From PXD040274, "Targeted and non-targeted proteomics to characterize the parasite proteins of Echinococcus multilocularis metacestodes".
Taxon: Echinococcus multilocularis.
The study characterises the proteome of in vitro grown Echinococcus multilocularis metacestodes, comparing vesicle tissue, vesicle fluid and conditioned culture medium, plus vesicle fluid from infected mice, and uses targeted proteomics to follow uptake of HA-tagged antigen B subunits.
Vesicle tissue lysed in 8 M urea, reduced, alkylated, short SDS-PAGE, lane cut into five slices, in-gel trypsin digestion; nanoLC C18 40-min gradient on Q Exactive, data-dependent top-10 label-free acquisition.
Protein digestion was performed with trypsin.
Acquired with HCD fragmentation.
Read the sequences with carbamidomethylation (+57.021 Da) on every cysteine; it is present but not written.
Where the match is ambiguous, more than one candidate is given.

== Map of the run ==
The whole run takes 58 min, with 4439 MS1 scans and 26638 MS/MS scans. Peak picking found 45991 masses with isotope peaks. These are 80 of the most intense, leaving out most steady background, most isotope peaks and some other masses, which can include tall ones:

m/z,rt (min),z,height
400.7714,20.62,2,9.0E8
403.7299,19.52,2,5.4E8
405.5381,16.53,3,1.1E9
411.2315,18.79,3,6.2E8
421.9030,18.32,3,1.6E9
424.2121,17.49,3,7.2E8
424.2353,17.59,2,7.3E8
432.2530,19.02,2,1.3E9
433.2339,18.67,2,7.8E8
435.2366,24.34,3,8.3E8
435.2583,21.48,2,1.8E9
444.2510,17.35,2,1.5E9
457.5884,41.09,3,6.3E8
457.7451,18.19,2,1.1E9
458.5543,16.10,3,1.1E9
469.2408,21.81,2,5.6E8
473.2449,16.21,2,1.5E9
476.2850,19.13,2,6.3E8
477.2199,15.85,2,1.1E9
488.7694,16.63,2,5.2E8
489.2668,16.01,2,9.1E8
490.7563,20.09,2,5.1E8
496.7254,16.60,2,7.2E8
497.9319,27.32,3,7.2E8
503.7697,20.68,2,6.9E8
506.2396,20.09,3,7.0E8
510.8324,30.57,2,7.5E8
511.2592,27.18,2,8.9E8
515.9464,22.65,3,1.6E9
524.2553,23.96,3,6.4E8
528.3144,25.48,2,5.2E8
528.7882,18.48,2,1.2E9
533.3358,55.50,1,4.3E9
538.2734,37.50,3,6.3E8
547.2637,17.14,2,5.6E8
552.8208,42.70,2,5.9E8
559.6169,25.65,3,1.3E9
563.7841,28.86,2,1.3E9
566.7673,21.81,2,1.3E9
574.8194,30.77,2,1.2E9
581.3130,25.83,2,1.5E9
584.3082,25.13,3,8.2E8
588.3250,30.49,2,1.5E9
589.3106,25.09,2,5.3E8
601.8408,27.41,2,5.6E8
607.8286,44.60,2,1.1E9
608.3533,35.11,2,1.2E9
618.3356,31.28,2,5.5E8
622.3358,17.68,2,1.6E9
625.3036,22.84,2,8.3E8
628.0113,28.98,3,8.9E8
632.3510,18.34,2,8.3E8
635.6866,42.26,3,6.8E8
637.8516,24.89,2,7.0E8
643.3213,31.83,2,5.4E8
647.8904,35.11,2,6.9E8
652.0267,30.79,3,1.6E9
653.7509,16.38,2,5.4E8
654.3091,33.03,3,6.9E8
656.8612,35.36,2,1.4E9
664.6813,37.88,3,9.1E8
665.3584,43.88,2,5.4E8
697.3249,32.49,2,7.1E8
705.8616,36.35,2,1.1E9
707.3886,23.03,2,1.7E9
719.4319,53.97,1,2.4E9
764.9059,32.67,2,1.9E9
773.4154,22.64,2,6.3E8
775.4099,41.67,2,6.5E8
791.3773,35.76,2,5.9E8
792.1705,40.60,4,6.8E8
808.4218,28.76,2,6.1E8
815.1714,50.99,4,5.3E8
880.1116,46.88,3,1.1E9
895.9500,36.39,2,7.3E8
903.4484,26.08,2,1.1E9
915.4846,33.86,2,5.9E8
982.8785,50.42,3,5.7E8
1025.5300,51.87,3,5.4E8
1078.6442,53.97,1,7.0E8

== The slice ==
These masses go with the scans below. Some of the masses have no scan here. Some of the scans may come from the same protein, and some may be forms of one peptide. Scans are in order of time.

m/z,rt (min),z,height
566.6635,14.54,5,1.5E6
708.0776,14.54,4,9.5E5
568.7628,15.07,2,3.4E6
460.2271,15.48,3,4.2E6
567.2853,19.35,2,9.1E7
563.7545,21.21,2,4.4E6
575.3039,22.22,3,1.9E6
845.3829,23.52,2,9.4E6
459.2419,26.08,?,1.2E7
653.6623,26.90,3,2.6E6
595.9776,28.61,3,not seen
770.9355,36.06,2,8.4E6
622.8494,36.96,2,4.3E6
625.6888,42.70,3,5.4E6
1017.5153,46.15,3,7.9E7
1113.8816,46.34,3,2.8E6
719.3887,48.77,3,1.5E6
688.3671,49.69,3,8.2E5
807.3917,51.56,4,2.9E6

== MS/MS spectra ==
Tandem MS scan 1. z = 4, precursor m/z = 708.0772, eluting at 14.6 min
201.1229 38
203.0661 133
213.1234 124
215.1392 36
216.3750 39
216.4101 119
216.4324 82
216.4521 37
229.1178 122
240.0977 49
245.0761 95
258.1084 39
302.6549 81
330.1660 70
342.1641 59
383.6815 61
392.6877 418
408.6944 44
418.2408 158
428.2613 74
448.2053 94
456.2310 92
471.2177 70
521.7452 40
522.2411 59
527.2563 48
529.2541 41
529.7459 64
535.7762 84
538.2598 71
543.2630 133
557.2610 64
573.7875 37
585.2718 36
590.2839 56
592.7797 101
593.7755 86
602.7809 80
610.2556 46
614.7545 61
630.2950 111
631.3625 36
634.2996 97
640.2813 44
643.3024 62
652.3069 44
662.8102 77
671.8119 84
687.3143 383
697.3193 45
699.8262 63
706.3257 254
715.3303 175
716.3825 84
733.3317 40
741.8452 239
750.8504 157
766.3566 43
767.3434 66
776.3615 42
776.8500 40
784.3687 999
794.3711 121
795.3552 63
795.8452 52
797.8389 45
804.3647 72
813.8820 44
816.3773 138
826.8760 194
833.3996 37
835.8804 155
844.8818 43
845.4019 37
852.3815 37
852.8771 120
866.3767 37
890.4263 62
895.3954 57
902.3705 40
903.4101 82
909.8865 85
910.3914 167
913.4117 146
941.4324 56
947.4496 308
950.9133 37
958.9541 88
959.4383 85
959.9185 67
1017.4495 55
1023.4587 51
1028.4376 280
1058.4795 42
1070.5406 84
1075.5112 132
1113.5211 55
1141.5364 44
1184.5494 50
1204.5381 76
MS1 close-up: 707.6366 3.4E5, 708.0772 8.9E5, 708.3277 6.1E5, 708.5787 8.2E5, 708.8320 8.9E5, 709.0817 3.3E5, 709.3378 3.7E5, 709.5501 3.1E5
Potential peptides: {"SLSHNHQHTAATGSASTLDEPGSSSGHR": "high, 99%"}
What each peak is: 201.12: b2; 215.14: internal-TL; 229.12: internal-LD; 245.08: internal-DE; 330.17: internal-TLD; 383.68: y8-H2O 2+; 392.69: y8 2+; 456.23: y4; 471.22: b8 2+; 521.75: b9 2+; 543.26: y5; 557.26: b10 2+; 592.78: b11 2+; 630.30: y6; 634.30: b12-H2O 2+; 643.30: b12 2+; 662.81: b13-H2O 2+; 671.81: b13 2+; 687.31: y7; 706.33: b14-H2O 2+; 715.33: b14 2+; 741.85: b15-H2O 2+; 750.85: b15 2+; 766.36: y8-H2O; 767.34: y8-NH3; 784.37: y8; 794.37: b16 2+; 804.36: b7; 835.88: b17-H2O 2+; 844.88: b17 2+; 895.40: y9-H2O; 913.41: y9; 941.43: b8; 958.95: b19 2+; 1023.46: b20 2+; 1028.44: y10; 1113.52: b10; 1184.55: b11

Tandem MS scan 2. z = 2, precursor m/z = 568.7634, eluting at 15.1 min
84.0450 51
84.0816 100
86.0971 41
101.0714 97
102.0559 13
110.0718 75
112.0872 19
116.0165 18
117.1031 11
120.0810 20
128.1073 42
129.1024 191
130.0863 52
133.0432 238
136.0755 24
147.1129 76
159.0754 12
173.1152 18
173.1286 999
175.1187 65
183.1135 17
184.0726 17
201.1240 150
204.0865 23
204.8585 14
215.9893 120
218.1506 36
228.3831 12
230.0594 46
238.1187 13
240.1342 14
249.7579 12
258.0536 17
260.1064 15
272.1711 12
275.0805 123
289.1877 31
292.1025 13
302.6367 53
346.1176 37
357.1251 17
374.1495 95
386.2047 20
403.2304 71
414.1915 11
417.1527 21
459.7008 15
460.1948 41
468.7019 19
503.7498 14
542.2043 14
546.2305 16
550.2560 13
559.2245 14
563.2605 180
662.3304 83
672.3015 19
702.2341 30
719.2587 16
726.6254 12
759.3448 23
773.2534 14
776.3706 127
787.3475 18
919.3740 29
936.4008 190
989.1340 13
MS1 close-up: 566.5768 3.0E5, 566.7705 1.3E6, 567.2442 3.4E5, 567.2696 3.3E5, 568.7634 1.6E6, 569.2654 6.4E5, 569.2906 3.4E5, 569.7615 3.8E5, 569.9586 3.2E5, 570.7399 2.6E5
Potential peptides: {"TVCNVCNAAK": "high, 99%"}
What each peak is: 84.08: immonium K-NH3; 129.10: y1-H2O; 130.09: y1-NH3; 133.04: immonium C(cam); 147.11: y1; 173.13: a2; 183.11: b2-H2O; 201.12: b2; 218.15: y2; 260.11: internal-VC; 275.08: internal-CN; 289.19: y3; 346.12: internal-CNA; 374.15: internal-VCN; 386.20: y4-NH3; 403.23: y4; 417.15: internal-CNAA; 460.19: y8-NH3 2+; 468.70: y8 2+; 546.23: y5-NH3; 563.26: y5; 662.33: y6; 759.34: y7-NH3; 776.37: y7; 919.37: b8; 936.40: y8

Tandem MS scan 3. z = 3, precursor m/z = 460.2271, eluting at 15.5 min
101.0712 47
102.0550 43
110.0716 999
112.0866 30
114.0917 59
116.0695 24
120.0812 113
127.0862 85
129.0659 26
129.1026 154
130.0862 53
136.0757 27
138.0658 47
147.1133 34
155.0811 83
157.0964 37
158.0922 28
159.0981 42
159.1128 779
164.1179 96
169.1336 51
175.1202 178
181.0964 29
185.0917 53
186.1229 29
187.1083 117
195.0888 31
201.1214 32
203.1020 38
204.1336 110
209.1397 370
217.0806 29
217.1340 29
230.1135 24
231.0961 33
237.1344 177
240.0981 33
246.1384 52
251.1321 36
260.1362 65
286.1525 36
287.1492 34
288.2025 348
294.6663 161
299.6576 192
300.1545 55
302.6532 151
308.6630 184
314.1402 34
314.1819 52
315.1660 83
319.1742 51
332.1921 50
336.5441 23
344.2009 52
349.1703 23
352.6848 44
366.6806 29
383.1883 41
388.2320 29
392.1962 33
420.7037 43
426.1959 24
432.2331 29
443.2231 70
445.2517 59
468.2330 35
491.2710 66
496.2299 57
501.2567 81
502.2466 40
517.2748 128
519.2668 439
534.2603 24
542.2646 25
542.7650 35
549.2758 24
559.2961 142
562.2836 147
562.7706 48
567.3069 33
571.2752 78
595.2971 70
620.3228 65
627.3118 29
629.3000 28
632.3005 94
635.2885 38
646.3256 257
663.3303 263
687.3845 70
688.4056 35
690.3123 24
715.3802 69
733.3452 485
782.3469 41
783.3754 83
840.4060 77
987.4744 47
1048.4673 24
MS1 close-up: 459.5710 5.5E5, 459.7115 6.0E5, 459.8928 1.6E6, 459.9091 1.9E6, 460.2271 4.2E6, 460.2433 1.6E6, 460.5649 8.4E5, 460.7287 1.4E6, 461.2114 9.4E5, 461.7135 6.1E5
Potential peptides: {"HVGPFGHSNGGGVR picked at isotope +1": "fairly high, 90%"}
What each peak is: 110.07: immonium H; 112.09: immonium R-NH3; 120.08: immonium F; 158.09: y1-NH3; 175.12: y1; 209.14: a2; 237.13: b2; 314.18: y3-NH3; 366.68: b7 2+; 383.19: y8-H2O 2+; 388.23: y4; 392.20: y8 2+; 420.70: y9 2+; 445.25: y5; 534.26: y11-NH3 2+; 542.26: y6-NH3; 542.77: y11 2+; 559.30: y6; 562.28: y12-H2O 2+; 562.77: y12-NH3 2+; 567.31: a6; 571.28: y12 2+; 595.30: b6; 629.30: y7-NH3; 646.33: y7; 783.38: y8; 840.41: y9; 987.47: y10

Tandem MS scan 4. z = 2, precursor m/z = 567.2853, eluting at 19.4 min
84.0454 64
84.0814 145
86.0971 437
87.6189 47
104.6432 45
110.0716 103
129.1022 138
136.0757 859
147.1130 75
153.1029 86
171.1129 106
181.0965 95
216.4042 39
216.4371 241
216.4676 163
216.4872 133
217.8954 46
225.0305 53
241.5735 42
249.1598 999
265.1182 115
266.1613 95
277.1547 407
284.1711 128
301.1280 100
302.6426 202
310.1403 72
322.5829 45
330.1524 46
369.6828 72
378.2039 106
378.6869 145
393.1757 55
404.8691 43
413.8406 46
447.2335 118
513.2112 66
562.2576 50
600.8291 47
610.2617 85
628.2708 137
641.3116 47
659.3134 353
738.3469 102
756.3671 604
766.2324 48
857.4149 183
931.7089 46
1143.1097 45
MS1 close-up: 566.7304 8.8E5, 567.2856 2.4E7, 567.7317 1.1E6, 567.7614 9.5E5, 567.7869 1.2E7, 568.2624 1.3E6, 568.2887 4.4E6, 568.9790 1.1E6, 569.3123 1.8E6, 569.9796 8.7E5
Potential peptides: {"LYTPPDYHK": "high, 99%"}
What each peak is: 84.08: immonium K-NH3; 86.10: immonium L/I; 110.07: immonium H; 129.10: y1-H2O; 136.08: immonium Y; 147.11: y1; 249.16: a2; 265.12: internal-YT; 266.16: y2-H2O; 277.15: b2; 284.17: y2; 301.13: internal-YH; 310.14: internal-PPD; 369.68: y6-H2O 2+; 378.20: b3; 378.69: y6 2+; 447.23: y3; 513.21: internal-PDYH; 562.26: y4; 610.26: internal-PPDYH; 659.31: y5; 756.37: y6; 857.41: y7

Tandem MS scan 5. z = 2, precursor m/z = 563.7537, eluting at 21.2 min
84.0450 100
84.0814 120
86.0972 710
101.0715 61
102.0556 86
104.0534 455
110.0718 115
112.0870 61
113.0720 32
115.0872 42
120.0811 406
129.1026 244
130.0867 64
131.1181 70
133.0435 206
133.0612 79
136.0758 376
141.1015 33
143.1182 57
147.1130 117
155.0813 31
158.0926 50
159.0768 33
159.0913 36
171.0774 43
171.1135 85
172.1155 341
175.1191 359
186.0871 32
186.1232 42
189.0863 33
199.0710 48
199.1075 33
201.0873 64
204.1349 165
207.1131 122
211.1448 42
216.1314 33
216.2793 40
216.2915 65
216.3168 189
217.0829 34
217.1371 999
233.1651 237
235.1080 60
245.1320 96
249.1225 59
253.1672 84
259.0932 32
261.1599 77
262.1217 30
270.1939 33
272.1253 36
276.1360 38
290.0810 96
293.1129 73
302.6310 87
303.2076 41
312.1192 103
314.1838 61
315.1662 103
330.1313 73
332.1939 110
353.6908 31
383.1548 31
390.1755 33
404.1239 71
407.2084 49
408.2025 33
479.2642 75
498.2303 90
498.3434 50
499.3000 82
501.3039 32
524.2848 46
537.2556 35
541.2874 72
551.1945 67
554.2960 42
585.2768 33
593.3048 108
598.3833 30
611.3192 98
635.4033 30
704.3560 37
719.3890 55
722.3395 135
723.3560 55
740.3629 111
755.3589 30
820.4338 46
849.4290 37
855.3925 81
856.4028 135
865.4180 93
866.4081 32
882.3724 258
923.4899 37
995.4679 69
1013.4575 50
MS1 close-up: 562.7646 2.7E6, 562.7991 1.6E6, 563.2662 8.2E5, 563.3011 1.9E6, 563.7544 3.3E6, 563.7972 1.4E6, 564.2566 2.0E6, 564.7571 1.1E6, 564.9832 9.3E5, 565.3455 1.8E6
Potential peptides: {"MLCENFQGK": "high, 99%"}
What each peak is: 84.05: immonium E-H2O; 84.08: immonium K-NH3; 86.10: immonium L/I; 101.07: immonium Q; 102.06: immonium E; 104.05: immonium M; 120.08: immonium F; 129.10: y1-H2O; 130.09: y1-NH3; 133.04: immonium C(cam); 147.11: y1; 186.12: y2-H2O; 204.13: y2; 217.14: a2; 245.13: b2; 314.18: y3-H2O; 315.17: y3-NH3; 332.19: y3; 390.18: internal-NFQ; 404.12: internal-CEN; 479.26: y4; 498.23: y8 2+; 551.19: internal-CENF; 593.30: y5; 722.34: y6; 882.37: y7; 995.47: y8

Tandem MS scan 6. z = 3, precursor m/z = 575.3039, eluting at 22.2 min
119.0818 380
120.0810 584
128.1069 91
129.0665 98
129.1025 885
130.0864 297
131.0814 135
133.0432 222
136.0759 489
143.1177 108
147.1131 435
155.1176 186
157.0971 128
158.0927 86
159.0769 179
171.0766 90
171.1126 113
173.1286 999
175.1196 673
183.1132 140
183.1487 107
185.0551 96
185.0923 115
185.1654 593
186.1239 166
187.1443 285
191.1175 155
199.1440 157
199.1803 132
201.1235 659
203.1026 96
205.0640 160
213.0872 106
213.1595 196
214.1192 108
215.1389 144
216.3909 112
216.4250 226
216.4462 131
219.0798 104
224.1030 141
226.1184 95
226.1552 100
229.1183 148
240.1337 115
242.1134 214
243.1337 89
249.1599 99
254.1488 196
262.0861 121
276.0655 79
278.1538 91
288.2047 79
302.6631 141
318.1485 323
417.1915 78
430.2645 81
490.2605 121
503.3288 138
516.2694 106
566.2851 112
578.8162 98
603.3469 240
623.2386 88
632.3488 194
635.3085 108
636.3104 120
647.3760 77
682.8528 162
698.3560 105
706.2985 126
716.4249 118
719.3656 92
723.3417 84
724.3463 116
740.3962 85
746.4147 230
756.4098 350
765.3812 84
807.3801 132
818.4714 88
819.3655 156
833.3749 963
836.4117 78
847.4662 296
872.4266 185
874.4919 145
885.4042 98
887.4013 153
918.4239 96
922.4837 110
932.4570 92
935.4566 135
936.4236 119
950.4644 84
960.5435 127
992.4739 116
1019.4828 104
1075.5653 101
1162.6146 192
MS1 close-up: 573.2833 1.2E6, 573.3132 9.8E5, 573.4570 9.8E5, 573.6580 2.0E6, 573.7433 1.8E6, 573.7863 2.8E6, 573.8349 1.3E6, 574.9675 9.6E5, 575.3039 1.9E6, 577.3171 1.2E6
Potential peptides: {"ASTVTTSDLTNESLRK picked at isotope +1": "fairly high, 90%"}
What each peak is: 129.10: y1-H2O; 130.09: y1-NH3; 131.08: a2; 147.11: y1; 159.08: b2; 242.11: b3-H2O; 503.33: y4; 682.85: y12 2+; 746.41: y6; 847.47: y7; 960.54: y8; 1075.57: y9; 1162.61: y10

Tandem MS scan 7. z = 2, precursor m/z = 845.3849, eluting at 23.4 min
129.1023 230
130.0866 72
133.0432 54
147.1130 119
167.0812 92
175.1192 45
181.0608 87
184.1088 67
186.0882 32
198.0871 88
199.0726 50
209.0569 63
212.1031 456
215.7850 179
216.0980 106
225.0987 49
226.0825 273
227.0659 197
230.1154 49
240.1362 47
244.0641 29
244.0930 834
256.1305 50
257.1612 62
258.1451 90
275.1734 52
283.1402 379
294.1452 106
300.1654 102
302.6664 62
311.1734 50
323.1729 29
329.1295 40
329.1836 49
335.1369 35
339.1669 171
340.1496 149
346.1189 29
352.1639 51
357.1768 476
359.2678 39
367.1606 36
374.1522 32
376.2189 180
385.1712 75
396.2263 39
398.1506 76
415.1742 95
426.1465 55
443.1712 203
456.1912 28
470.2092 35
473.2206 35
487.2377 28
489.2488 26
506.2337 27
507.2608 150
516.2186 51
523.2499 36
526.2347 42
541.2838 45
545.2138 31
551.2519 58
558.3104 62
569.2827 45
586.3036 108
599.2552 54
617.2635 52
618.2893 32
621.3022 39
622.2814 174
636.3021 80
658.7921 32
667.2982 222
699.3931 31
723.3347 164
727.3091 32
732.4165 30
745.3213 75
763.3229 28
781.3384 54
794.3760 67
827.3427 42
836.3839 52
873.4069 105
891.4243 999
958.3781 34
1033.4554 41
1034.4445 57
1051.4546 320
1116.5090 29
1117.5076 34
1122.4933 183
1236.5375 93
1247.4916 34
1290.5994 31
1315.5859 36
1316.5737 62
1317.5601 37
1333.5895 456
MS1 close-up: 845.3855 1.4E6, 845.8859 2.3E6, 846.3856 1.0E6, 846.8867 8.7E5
Potential peptides: {"QDLPNACPASEMTQK": "high, 99%"}
What each peak is: 129.10: y1-H2O; 130.09: y1-NH3; 133.04: immonium C(cam); 147.11: y1; 184.11: internal-PN-CO; 186.09: internal-NA; 212.10: internal-PN; 216.10: a2; 226.08: b2-H2O; 227.07: b2-NH3; 230.12: internal-TQ; 244.09: b2; 256.13: internal-PAS; 257.16: y2-H2O; 258.15: y2-NH3; 275.17: y2; 283.14: internal-PNA; 329.13: internal-ACP; 329.18: a3; 339.17: b3-H2O; 340.15: b3-NH3; 346.12: internal-NAC; 357.18: b3; 376.22: y3; 385.17: internal-PASE; 396.23: internal-LPNA; 443.17: internal-PNAC; 489.25: y4-H2O; 507.26: y4; 526.23: y9 2+; 551.25: b5-NH3; 617.26: internal-PASEMT; 618.29: y5-H2O; 621.30: b6-H2O; 622.28: b6-NH3; 636.30: y5; 667.30: y12 2+; 723.33: y6; 794.38: y7; 836.38: parent-H2O 2+; 873.41: y8-H2O; 891.42: y8; 1051.45: y9; 1122.49: y10; 1236.54: y11; 1315.59: y12-H2O; 1316.57: y12-NH3; 1333.59: y12

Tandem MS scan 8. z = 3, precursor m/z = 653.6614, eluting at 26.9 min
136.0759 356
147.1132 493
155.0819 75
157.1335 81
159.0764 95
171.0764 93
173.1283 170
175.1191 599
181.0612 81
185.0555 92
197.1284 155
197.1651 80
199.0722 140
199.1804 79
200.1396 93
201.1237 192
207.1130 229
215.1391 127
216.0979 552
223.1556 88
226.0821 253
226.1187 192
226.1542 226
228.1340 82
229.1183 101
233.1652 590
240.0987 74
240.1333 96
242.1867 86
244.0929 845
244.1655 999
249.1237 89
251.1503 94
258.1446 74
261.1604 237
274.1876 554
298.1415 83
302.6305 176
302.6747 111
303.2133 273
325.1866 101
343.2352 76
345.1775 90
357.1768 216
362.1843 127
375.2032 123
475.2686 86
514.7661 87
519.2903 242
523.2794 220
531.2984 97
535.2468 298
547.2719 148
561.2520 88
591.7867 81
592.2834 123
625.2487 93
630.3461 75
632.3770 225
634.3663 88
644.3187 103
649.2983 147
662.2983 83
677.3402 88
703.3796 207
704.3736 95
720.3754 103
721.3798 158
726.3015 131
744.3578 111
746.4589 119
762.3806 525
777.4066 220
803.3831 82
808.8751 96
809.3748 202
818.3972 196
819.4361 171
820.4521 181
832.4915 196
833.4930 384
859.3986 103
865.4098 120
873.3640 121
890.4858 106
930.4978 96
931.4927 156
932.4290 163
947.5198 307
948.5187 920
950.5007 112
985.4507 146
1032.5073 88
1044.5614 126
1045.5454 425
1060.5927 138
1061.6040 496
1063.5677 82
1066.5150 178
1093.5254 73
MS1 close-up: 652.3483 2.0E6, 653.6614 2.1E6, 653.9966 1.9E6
Potential peptides: {"KLTEESDEHLFSAEVPK": "high, 99%"}
What each peak is: 147.11: y1; 226.15: y2-H2O; 242.19: b2; 244.17: y2; 343.24: b3; 535.25: b9 2+; 591.79: b10 2+; 630.35: y6; 744.36: b13 2+; 777.41: y7; 803.38: b7; 808.88: b14 2+; 859.40: y15 2+; 890.49: y8; 932.43: b8
Apparently also in the isolation window: LFNLDKADDVR, charge 2, m/z 653.34; its peaks: 175.12: y1; 261.16: b2; 274.19: y2; 375.20: b3; 703.38: y6; 818.40: y7; 1032.51: b9

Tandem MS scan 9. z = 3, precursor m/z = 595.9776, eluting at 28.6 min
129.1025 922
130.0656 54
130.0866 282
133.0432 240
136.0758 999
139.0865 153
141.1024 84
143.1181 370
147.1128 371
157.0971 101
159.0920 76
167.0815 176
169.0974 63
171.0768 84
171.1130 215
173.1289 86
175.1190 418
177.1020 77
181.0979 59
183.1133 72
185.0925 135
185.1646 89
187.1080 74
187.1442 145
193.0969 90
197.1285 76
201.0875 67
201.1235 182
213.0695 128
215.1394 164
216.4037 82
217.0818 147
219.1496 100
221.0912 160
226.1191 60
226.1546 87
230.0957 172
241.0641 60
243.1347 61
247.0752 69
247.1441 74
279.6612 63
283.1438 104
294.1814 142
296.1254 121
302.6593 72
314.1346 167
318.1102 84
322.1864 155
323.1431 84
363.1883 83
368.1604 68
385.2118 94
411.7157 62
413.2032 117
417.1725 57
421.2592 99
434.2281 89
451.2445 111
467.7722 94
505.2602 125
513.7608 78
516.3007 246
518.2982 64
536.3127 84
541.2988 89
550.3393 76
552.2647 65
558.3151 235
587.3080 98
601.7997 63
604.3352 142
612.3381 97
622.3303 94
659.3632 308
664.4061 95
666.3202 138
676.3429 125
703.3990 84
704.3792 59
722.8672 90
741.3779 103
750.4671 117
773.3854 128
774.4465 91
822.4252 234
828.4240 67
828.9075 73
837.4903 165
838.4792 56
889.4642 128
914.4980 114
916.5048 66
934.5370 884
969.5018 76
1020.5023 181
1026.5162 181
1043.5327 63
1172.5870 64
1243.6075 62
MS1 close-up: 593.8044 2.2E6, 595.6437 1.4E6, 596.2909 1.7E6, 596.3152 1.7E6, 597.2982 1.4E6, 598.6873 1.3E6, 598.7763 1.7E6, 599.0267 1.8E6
Potential peptides: {"KPSEVAEESYKELFK picked at isotope +2": "high, 99%"}
What each peak is: 129.10: y1-H2O; 130.09: y1-NH3; 136.08: immonium Y; 147.11: y1; 157.10: b3 2+; 226.15: b2; 294.18: y2; 296.13: internal-PSE-H2O; 314.13: internal-PSE; 413.20: internal-PSEV; 513.76: y8-NH3 2+; 518.30: y4-H2O; 536.31: y4; 541.30: b5; 612.34: b6; 664.41: y5; 741.38: b7; 828.42: y14 2+; 914.50: y7; 1026.52: y8-NH3; 1043.53: y8; 1172.59: y9; 1243.61: y10

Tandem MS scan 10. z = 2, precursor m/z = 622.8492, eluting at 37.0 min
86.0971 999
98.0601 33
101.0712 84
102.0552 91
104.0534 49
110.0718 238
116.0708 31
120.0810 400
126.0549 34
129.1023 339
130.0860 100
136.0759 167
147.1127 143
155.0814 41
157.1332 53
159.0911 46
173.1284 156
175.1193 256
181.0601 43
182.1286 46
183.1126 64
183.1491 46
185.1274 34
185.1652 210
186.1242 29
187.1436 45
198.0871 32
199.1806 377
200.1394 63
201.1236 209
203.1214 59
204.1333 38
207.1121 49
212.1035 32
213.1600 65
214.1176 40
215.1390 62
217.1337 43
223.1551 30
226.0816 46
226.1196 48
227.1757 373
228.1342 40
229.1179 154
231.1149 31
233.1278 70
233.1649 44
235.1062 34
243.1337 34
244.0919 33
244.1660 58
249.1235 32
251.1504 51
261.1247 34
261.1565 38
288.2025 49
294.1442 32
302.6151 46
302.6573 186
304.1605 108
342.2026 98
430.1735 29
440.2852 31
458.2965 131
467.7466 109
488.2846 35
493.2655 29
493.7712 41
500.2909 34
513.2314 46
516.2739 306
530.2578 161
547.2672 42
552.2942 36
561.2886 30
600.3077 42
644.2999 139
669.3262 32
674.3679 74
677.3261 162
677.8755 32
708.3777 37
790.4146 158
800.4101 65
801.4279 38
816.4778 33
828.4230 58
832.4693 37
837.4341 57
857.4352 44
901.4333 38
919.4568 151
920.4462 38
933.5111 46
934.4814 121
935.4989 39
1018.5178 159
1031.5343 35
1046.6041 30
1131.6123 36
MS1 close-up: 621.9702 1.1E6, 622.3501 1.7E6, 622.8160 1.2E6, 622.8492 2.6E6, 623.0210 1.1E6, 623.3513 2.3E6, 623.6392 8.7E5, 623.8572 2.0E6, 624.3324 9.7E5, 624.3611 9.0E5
Potential peptides: {"ILVEIFPEER": "high, 99%"}
What each peak is: 86.10: immonium L/I; 102.06: immonium E; 120.08: immonium F; 175.12: y1; 199.18: a2; 227.18: b2; 304.16: y2; 342.20: internal-LVE; 513.23: y4-NH3; 530.26: y4; 677.33: y5; 790.41: y6; 901.43: y7-H2O; 919.46: y7; 1018.52: y8; 1131.61: y9

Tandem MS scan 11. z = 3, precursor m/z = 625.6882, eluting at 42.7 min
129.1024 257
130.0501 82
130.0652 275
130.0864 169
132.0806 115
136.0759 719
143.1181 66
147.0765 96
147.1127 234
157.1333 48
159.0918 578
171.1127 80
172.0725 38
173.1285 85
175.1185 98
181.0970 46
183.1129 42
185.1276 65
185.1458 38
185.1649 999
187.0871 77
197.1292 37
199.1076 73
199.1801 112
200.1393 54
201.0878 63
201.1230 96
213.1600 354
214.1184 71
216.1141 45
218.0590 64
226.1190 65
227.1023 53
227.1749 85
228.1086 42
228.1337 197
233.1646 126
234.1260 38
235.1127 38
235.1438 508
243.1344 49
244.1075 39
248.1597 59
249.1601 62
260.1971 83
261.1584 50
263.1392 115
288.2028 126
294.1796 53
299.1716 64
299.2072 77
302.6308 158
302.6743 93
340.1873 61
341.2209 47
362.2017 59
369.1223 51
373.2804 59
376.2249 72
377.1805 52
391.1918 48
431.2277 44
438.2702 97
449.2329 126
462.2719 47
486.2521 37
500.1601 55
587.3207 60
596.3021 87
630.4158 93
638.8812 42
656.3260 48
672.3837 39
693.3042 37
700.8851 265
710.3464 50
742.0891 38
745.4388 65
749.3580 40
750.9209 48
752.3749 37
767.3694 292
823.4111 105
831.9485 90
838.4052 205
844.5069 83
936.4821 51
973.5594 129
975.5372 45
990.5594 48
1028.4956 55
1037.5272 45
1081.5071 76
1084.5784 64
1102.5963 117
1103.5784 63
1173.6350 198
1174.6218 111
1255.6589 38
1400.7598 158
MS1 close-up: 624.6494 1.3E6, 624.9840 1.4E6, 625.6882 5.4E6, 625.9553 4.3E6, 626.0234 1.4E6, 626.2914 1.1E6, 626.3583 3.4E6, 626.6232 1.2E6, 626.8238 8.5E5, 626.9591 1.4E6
Potential peptides: {"VIYVGGLAEEVDKELLK": "high, 99%"}
What each peak is: 129.10: y1-H2O; 130.09: y1-NH3; 136.08: immonium Y; 147.11: y1; 185.16: a2; 213.16: b2; 214.12: internal-VGG; 228.13: internal-GGL; 260.20: y2; 299.17: internal-GGLA; 373.28: y3; 376.22: b3; 377.18: internal-YVGG; 486.25: internal-DKEL; 587.32: y10 2+; 630.42: y5; 700.89: y13 2+; 745.44: y6; 831.95: y15 2+; 844.51: y7; 973.56: y8; 1084.58: y9-H2O; 1102.60: y9; 1173.64: y10; 1400.76: y13
Apparently also in the isolation window: ISVGCMFGWAGNFSNTK, charge 3, m/z 625.96; its peaks: 201.12: b2; 248.16: y2; 362.20: y3; 449.23: y4; 596.30: y5; 710.35: y6; 767.37: y7; 838.41: y8; 1081.51: y10

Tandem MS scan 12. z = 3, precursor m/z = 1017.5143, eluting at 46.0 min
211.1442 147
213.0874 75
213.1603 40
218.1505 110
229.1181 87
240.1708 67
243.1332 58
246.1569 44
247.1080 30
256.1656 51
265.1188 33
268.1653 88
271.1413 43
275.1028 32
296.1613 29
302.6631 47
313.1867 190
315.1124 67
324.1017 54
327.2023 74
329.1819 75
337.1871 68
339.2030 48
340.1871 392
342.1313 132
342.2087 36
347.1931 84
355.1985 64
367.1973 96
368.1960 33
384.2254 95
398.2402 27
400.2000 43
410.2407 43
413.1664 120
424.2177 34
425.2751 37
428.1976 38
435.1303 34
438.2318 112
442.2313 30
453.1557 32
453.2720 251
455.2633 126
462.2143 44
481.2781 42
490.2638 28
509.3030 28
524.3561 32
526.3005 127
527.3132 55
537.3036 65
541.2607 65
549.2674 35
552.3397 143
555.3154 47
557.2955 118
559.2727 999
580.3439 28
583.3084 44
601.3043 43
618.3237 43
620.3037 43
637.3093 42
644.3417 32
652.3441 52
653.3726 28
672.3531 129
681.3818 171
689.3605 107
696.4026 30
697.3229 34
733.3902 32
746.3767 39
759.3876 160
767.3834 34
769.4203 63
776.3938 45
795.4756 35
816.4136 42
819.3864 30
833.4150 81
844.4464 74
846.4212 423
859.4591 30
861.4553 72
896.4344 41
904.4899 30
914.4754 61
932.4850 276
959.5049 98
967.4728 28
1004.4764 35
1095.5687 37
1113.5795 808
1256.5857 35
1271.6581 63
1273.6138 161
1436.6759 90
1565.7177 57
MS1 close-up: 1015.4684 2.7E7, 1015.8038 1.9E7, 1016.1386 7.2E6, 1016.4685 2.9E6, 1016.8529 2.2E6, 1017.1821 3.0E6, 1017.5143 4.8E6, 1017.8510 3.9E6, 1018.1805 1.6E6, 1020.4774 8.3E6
Potential peptides: {"AQLAAAYSGVPLELVEYCPGISSLPDEAK picked at isotope +2": "high, 99%"}
What each peak is: 211.14: internal-PL; 213.09: internal-PD; 213.16: internal-LV; 218.15: y2; 229.12: internal-VE; 243.13: internal-LE; 256.17: internal-LAA; 268.17: internal-PGI; 296.16: b3-NH3; 313.19: b3; 315.11: internal-CPG; 324.10: internal-YC; 327.20: internal-LAAA; 329.18: y3-H2O; 340.19: internal-PLE; 342.13: internal-PDE; 347.19: y3; 355.20: internal-PGIS; 367.20: b4-NH3; 384.23: b4; 413.17: internal-PDEA; 428.20: internal-CPGI; 438.23: b5-NH3; 442.23: internal-PGISS; 453.27: internal-PLEL; 455.26: b5; 462.21: y4; 526.30: b6; 541.26: y5-H2O; 552.34: internal-PLELV; 555.32: internal-PGISSL; 557.30: y11 2+; 559.27: y5; 637.31: y12 2+; 672.35: y6; 681.38: internal-PLELVE; 689.36: b7; 759.39: y7; 776.39: b8; 833.42: b9; 846.42: y8; 904.49: a10; 914.48: b10-H2O; 932.49: b10; 959.50: y9; 1095.57: y11-H2O; 1113.58: y11; 1256.59: y12-NH3; 1271.66: b13; 1273.61: y12; 1436.68: y13; 1565.72: y14

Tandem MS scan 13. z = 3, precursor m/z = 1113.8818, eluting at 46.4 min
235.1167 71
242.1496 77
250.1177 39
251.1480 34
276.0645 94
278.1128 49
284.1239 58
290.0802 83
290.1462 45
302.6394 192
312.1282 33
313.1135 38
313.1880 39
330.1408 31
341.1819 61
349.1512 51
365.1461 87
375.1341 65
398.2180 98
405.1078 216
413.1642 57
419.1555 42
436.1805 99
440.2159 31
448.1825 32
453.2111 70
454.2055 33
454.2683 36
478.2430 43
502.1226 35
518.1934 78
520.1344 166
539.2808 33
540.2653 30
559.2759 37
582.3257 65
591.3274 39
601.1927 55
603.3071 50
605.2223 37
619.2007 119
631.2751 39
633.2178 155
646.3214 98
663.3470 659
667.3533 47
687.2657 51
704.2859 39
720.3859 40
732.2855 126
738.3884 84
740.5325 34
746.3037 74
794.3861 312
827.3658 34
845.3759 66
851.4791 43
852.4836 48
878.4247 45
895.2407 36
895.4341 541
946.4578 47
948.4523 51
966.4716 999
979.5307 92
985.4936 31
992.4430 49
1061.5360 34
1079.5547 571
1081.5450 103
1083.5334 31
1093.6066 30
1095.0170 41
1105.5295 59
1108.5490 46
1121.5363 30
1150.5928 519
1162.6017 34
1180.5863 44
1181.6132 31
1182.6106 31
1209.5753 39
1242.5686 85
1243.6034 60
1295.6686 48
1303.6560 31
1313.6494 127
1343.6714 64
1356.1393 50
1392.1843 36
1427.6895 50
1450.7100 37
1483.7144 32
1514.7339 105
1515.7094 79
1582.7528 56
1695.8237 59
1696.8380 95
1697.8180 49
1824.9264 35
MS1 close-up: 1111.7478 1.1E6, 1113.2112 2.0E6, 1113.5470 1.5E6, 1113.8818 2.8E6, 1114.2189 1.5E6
Potential peptides: {"VDCEDLIFLHPTAAIQSNYAIATMPIYDR picked at isotope +2": "high, 98%"}
What each peak is: 235.12: internal-HP; 242.15: internal-IQ; 250.12: internal-NY-CO; 251.15: internal-LH; 276.06: internal-DC; 278.11: internal-NY; 290.08: internal-CE; 290.15: y2; 312.13: internal-QSN-H2O; 313.19: internal-AIQ; 330.14: internal-QSN; 341.18: internal-PTAA; 349.15: internal-NYA; 365.15: internal-SNY; 375.13: b3; 398.22: internal-FLH; 405.11: internal-DCE; 436.18: y3-NH3; 453.21: y3; 454.27: internal-PTAAI; 518.19: internal-CEDL; 520.13: internal-DCED; 582.33: internal-PTAAIQ; 601.19: b5-H2O; 619.20: b5; 646.32: y5-NH3; 663.35: y5; 732.29: b6; 794.39: y6; 827.37: b7-H2O; 845.38: b7; 878.42: y15 2+; 895.43: y7; 948.45: y8-H2O; 966.47: y8; 992.44: b8; 1061.54: y9-H2O; 1079.55: y9; 1105.53: b9; 1108.55: y20-NH3 2+; 1121.54: b20-NH3 2+; 1150.59: y10; 1242.57: b10; 1303.66: y23 2+; 1313.65: y11; 1427.69: y12; 1514.73: y13; 1582.75: b14; 1695.82: b15; 1696.84: b15 13C

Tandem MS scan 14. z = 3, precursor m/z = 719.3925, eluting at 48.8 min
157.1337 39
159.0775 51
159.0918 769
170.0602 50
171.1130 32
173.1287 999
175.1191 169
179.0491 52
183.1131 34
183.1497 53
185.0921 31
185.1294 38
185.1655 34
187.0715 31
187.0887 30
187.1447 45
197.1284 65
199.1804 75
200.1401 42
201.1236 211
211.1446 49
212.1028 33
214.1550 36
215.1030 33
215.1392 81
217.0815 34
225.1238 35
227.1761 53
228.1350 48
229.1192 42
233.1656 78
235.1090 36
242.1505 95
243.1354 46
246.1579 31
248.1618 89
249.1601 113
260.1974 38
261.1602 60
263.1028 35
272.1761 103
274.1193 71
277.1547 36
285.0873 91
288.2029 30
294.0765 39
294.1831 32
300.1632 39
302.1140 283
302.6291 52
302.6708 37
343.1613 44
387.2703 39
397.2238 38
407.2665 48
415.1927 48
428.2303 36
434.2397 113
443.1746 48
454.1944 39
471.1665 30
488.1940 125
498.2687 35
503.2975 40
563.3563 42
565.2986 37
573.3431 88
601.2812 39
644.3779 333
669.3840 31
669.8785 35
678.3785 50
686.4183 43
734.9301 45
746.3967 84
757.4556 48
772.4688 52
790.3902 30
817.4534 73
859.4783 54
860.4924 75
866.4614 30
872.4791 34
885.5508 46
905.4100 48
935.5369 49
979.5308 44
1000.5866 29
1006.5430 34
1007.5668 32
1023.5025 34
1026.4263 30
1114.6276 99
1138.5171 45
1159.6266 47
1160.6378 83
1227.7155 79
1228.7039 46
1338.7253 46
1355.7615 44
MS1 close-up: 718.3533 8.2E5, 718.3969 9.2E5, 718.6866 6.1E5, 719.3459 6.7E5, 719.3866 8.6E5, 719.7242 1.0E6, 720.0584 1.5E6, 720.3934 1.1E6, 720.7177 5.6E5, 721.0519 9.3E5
Potential peptides: {"TVWDWIQLNDLKPIWTK": "high, 99%"}
What each peak is: 159.09: immonium W; 173.13: a2; 183.11: b2-H2O; 183.15: internal-PI-CO; 200.14: internal-LN-CO; 201.12: b2; 211.14: internal-PI; 214.16: internal-IQ-CO; 228.14: internal-LN; 229.12: internal-DL; 242.15: internal-IQ; 248.16: y2; 274.12: internal-WD-CO; 302.11: internal-WD; 343.16: internal-LND; 397.22: internal-PIW; 428.23: internal-WIQ; 434.24: y3; 488.19: internal-WDW; 498.27: internal-PIWT; 601.28: internal-WDWI; 644.38: y5; 669.38: y11-H2O 2+; 669.88: y11-NH3 2+; 678.38: y11 2+; 734.93: y12 2+; 772.47: y6; 885.55: y7; 1000.59: y8; 1114.63: y9; 1227.72: y10; 1338.73: y11-NH3; 1355.76: y11

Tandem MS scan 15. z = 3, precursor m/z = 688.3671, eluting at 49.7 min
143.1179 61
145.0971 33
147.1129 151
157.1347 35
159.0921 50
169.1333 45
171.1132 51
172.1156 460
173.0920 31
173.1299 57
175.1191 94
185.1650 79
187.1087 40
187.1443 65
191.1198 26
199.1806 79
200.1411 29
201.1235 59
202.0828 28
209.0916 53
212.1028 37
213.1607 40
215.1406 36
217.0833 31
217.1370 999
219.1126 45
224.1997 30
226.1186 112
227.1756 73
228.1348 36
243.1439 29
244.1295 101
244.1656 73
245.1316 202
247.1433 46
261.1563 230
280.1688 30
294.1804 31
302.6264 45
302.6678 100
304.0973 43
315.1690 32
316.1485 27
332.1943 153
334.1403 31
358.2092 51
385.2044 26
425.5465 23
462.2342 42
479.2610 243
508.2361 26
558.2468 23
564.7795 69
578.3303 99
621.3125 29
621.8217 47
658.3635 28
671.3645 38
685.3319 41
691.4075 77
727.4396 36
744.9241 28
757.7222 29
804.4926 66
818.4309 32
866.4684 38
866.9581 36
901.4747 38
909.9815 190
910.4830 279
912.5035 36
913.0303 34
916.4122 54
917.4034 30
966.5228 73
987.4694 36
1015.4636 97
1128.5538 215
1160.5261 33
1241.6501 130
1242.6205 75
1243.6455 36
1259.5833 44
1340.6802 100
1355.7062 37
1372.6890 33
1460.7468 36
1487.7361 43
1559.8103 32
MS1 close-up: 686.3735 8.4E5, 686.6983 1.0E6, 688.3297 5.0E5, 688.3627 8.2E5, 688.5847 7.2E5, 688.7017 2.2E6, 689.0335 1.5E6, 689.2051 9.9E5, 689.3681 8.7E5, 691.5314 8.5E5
Potential peptides: {"MLSEDELRDAVLLVFANK": "high, 99%"}
What each peak is: 143.12: internal-AV-CO; 147.11: y1; 171.11: internal-AV; 173.13: internal-LS-CO; 185.17: internal-VL-CO; 191.12: internal-FA-CO; 199.18: internal-LL-CO; 201.12: internal-LS; 213.16: internal-VL; 217.08: internal-SE; 217.14: a2; 219.11: internal-FA; 227.18: internal-LL; 243.14: y2-H2O; 244.13: y2-NH3; 245.13: b2; 247.14: internal-VF; 261.16: y2; 315.17: y3-NH3; 332.19: y3; 462.23: y4-NH3; 479.26: y4; 578.33: y5; 691.41: y6; 804.49: y7; 901.47: y16-NH3 2+; 909.98: y16 2+; 910.48: y16 2+ 13C; 966.52: y17 2+; 1160.53: b10; 1259.58: b11; 1372.69: b12

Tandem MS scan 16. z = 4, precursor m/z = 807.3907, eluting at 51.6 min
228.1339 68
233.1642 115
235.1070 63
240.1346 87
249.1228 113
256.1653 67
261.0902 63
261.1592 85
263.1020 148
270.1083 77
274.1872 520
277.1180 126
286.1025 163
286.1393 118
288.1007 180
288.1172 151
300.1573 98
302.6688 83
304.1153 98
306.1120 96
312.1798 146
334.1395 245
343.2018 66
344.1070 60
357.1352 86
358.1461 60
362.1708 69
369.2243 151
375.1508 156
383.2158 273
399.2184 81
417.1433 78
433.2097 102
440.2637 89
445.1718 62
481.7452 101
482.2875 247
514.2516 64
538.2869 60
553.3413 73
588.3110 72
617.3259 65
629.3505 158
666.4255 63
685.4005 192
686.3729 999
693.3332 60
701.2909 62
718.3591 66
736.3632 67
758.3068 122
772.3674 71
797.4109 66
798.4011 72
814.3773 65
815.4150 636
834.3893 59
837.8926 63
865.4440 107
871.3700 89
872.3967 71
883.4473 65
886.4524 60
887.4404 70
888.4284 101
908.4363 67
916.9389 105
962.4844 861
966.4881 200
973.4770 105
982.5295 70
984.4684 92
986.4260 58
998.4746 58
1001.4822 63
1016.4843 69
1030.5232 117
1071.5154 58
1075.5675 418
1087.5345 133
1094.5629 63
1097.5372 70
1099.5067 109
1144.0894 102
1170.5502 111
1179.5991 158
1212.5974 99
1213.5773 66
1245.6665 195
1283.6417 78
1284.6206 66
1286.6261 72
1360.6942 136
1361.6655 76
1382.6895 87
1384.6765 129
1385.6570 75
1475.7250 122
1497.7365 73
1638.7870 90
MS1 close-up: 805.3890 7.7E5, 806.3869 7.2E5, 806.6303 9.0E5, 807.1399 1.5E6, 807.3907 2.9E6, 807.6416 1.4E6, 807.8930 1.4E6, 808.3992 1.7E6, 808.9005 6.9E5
Potential peptides: {"MSSEAFDVALDILGHYDDGIIFEGFVAHR picked at isotope +2": "high, 99%"}
What each peak is: 233.16: internal-IF-CO; 235.11: internal-FD-CO; 249.12: internal-FE-CO; 261.16: internal-IF; 263.10: internal-FD; 270.11: internal-SEA-H2O; 277.12: internal-FE; 286.10: internal-SSE-H2O; 286.14: internal-DVA; 288.10: b3-H2O; 288.12: internal-SEA; 300.16: internal-ALD; 304.12: internal-SSE; 306.11: b3; 312.18: y2; 334.14: internal-AFD; 362.17: internal-FDV; 375.15: internal-SSEA; 383.22: y3; 417.14: b4-H2O; 433.21: internal-AFDV; 481.75: y8 2+; 482.29: y4; 538.29: y9 2+; 629.35: y5; 686.37: y6; 797.41: y7-H2O; 815.42: y7; 888.43: y15 2+; 916.94: y16 2+; 962.48: y8; 973.48: y17 2+; 1075.57: y9; 1087.53: y19 2+; 1179.60: y21 2+; 1245.67: y11; 1360.69: y12; 1475.73: y13; 1638.79: y14

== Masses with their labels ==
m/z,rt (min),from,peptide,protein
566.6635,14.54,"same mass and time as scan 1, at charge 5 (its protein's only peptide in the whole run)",SLSHNHQHTAATGSASTLDEPGSSSGHR,E3 ubiquitin-protein ligase ZNRF1 (A0A068Y6H8) (rests on one peptide)
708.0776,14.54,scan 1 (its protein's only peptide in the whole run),SLSHNHQHTAATGSASTLDEPGSSSGHR,E3 ubiquitin-protein ligase ZNRF1 (A0A068Y6H8) (rests on one peptide)
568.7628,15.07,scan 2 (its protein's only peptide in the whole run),TVCNVCNAAK,Zinc finger Ran-binding domain-containing protein 2 (A0A068YFS0) (rests on one peptide)
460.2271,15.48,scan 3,HVGPFGHSNGGGVR picked at isotope +1,BTB:POZ domain containing protein (A0A068Y9Z8)
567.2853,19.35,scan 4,LYTPPDYHK,Eukaryotic translation elongation factor 1 (A0A087VYS3)
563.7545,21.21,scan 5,MLCENFQGK,BTB:POZ domain containing protein (A0A068Y9Z8)
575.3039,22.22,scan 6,ASTVTTSDLTNESLRK picked at isotope +1,Endoplasmin (A0A068YD70)
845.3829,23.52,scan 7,QDLPNACPASEMTQK,ADP-ribosylation factor (A0A087W294)
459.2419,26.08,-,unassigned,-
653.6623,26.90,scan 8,KLTEESDEHLFSAEVPK,Endoplasmin (A0A068YD70)
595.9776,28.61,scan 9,KPSEVAEESYKELFK picked at isotope +2,Endoplasmin (A0A068YD70)
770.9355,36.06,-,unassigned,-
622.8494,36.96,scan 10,ILVEIFPEER,BTB:POZ domain containing protein (A0A068Y9Z8)
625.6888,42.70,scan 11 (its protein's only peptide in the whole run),VIYVGGLAEEVDKELLK,Peptidyl-prolyl cis-trans isomerase E (A0A068Y3Z6) (rests on one peptide)
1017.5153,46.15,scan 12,AQLAAAYSGVPLELVEYCPGISSLPDEAK picked at isotope +2,Eukaryotic translation elongation factor 1 (A0A087VYS3)
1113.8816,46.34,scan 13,VDCEDLIFLHPTAAIQSNYAIATMPIYDR picked at isotope +2,BTB:POZ domain containing protein (A0A068Y9Z8)
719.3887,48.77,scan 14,TVWDWIQLNDLKPIWTK,Endoplasmin (A0A068YD70)
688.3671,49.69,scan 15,MLSEDELRDAVLLVFANK,ADP-ribosylation factor (A0A087W294)
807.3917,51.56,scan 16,MSSEAFDVALDILGHYDDGIIFEGFVAHR picked at isotope +2,BTB:POZ domain containing protein (A0A068Y9Z8)

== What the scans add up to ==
- Scans 3, 5, 10, 13 and 16: 5 peptides of BTB:POZ domain containing protein (EmuJ_000765900, A0A068Y9Z8). These scans cover residues 108-145, 193-202, 208-236 and 343-356 of its 415 residues.
- Scans 4 and 12: 2 peptides of Eukaryotic translation elongation factor 1 (EmuJ_000113800, A0A087VYS3). These scans cover residues 7-15 and 19-47 of its 420 residues.
- Scans 6, 8, 9 and 14: 4 peptides of Endoplasmin (EmuJ_001043900, A0A068YD70). These scans cover residues 39-70 and 304-335 of its 752 residues.
- Scans 7 and 15: 2 peptides of ADP-ribosylation factor (EmuJ_000254750, A0A087W294). These scans cover residues 110-142 of its 182 residues.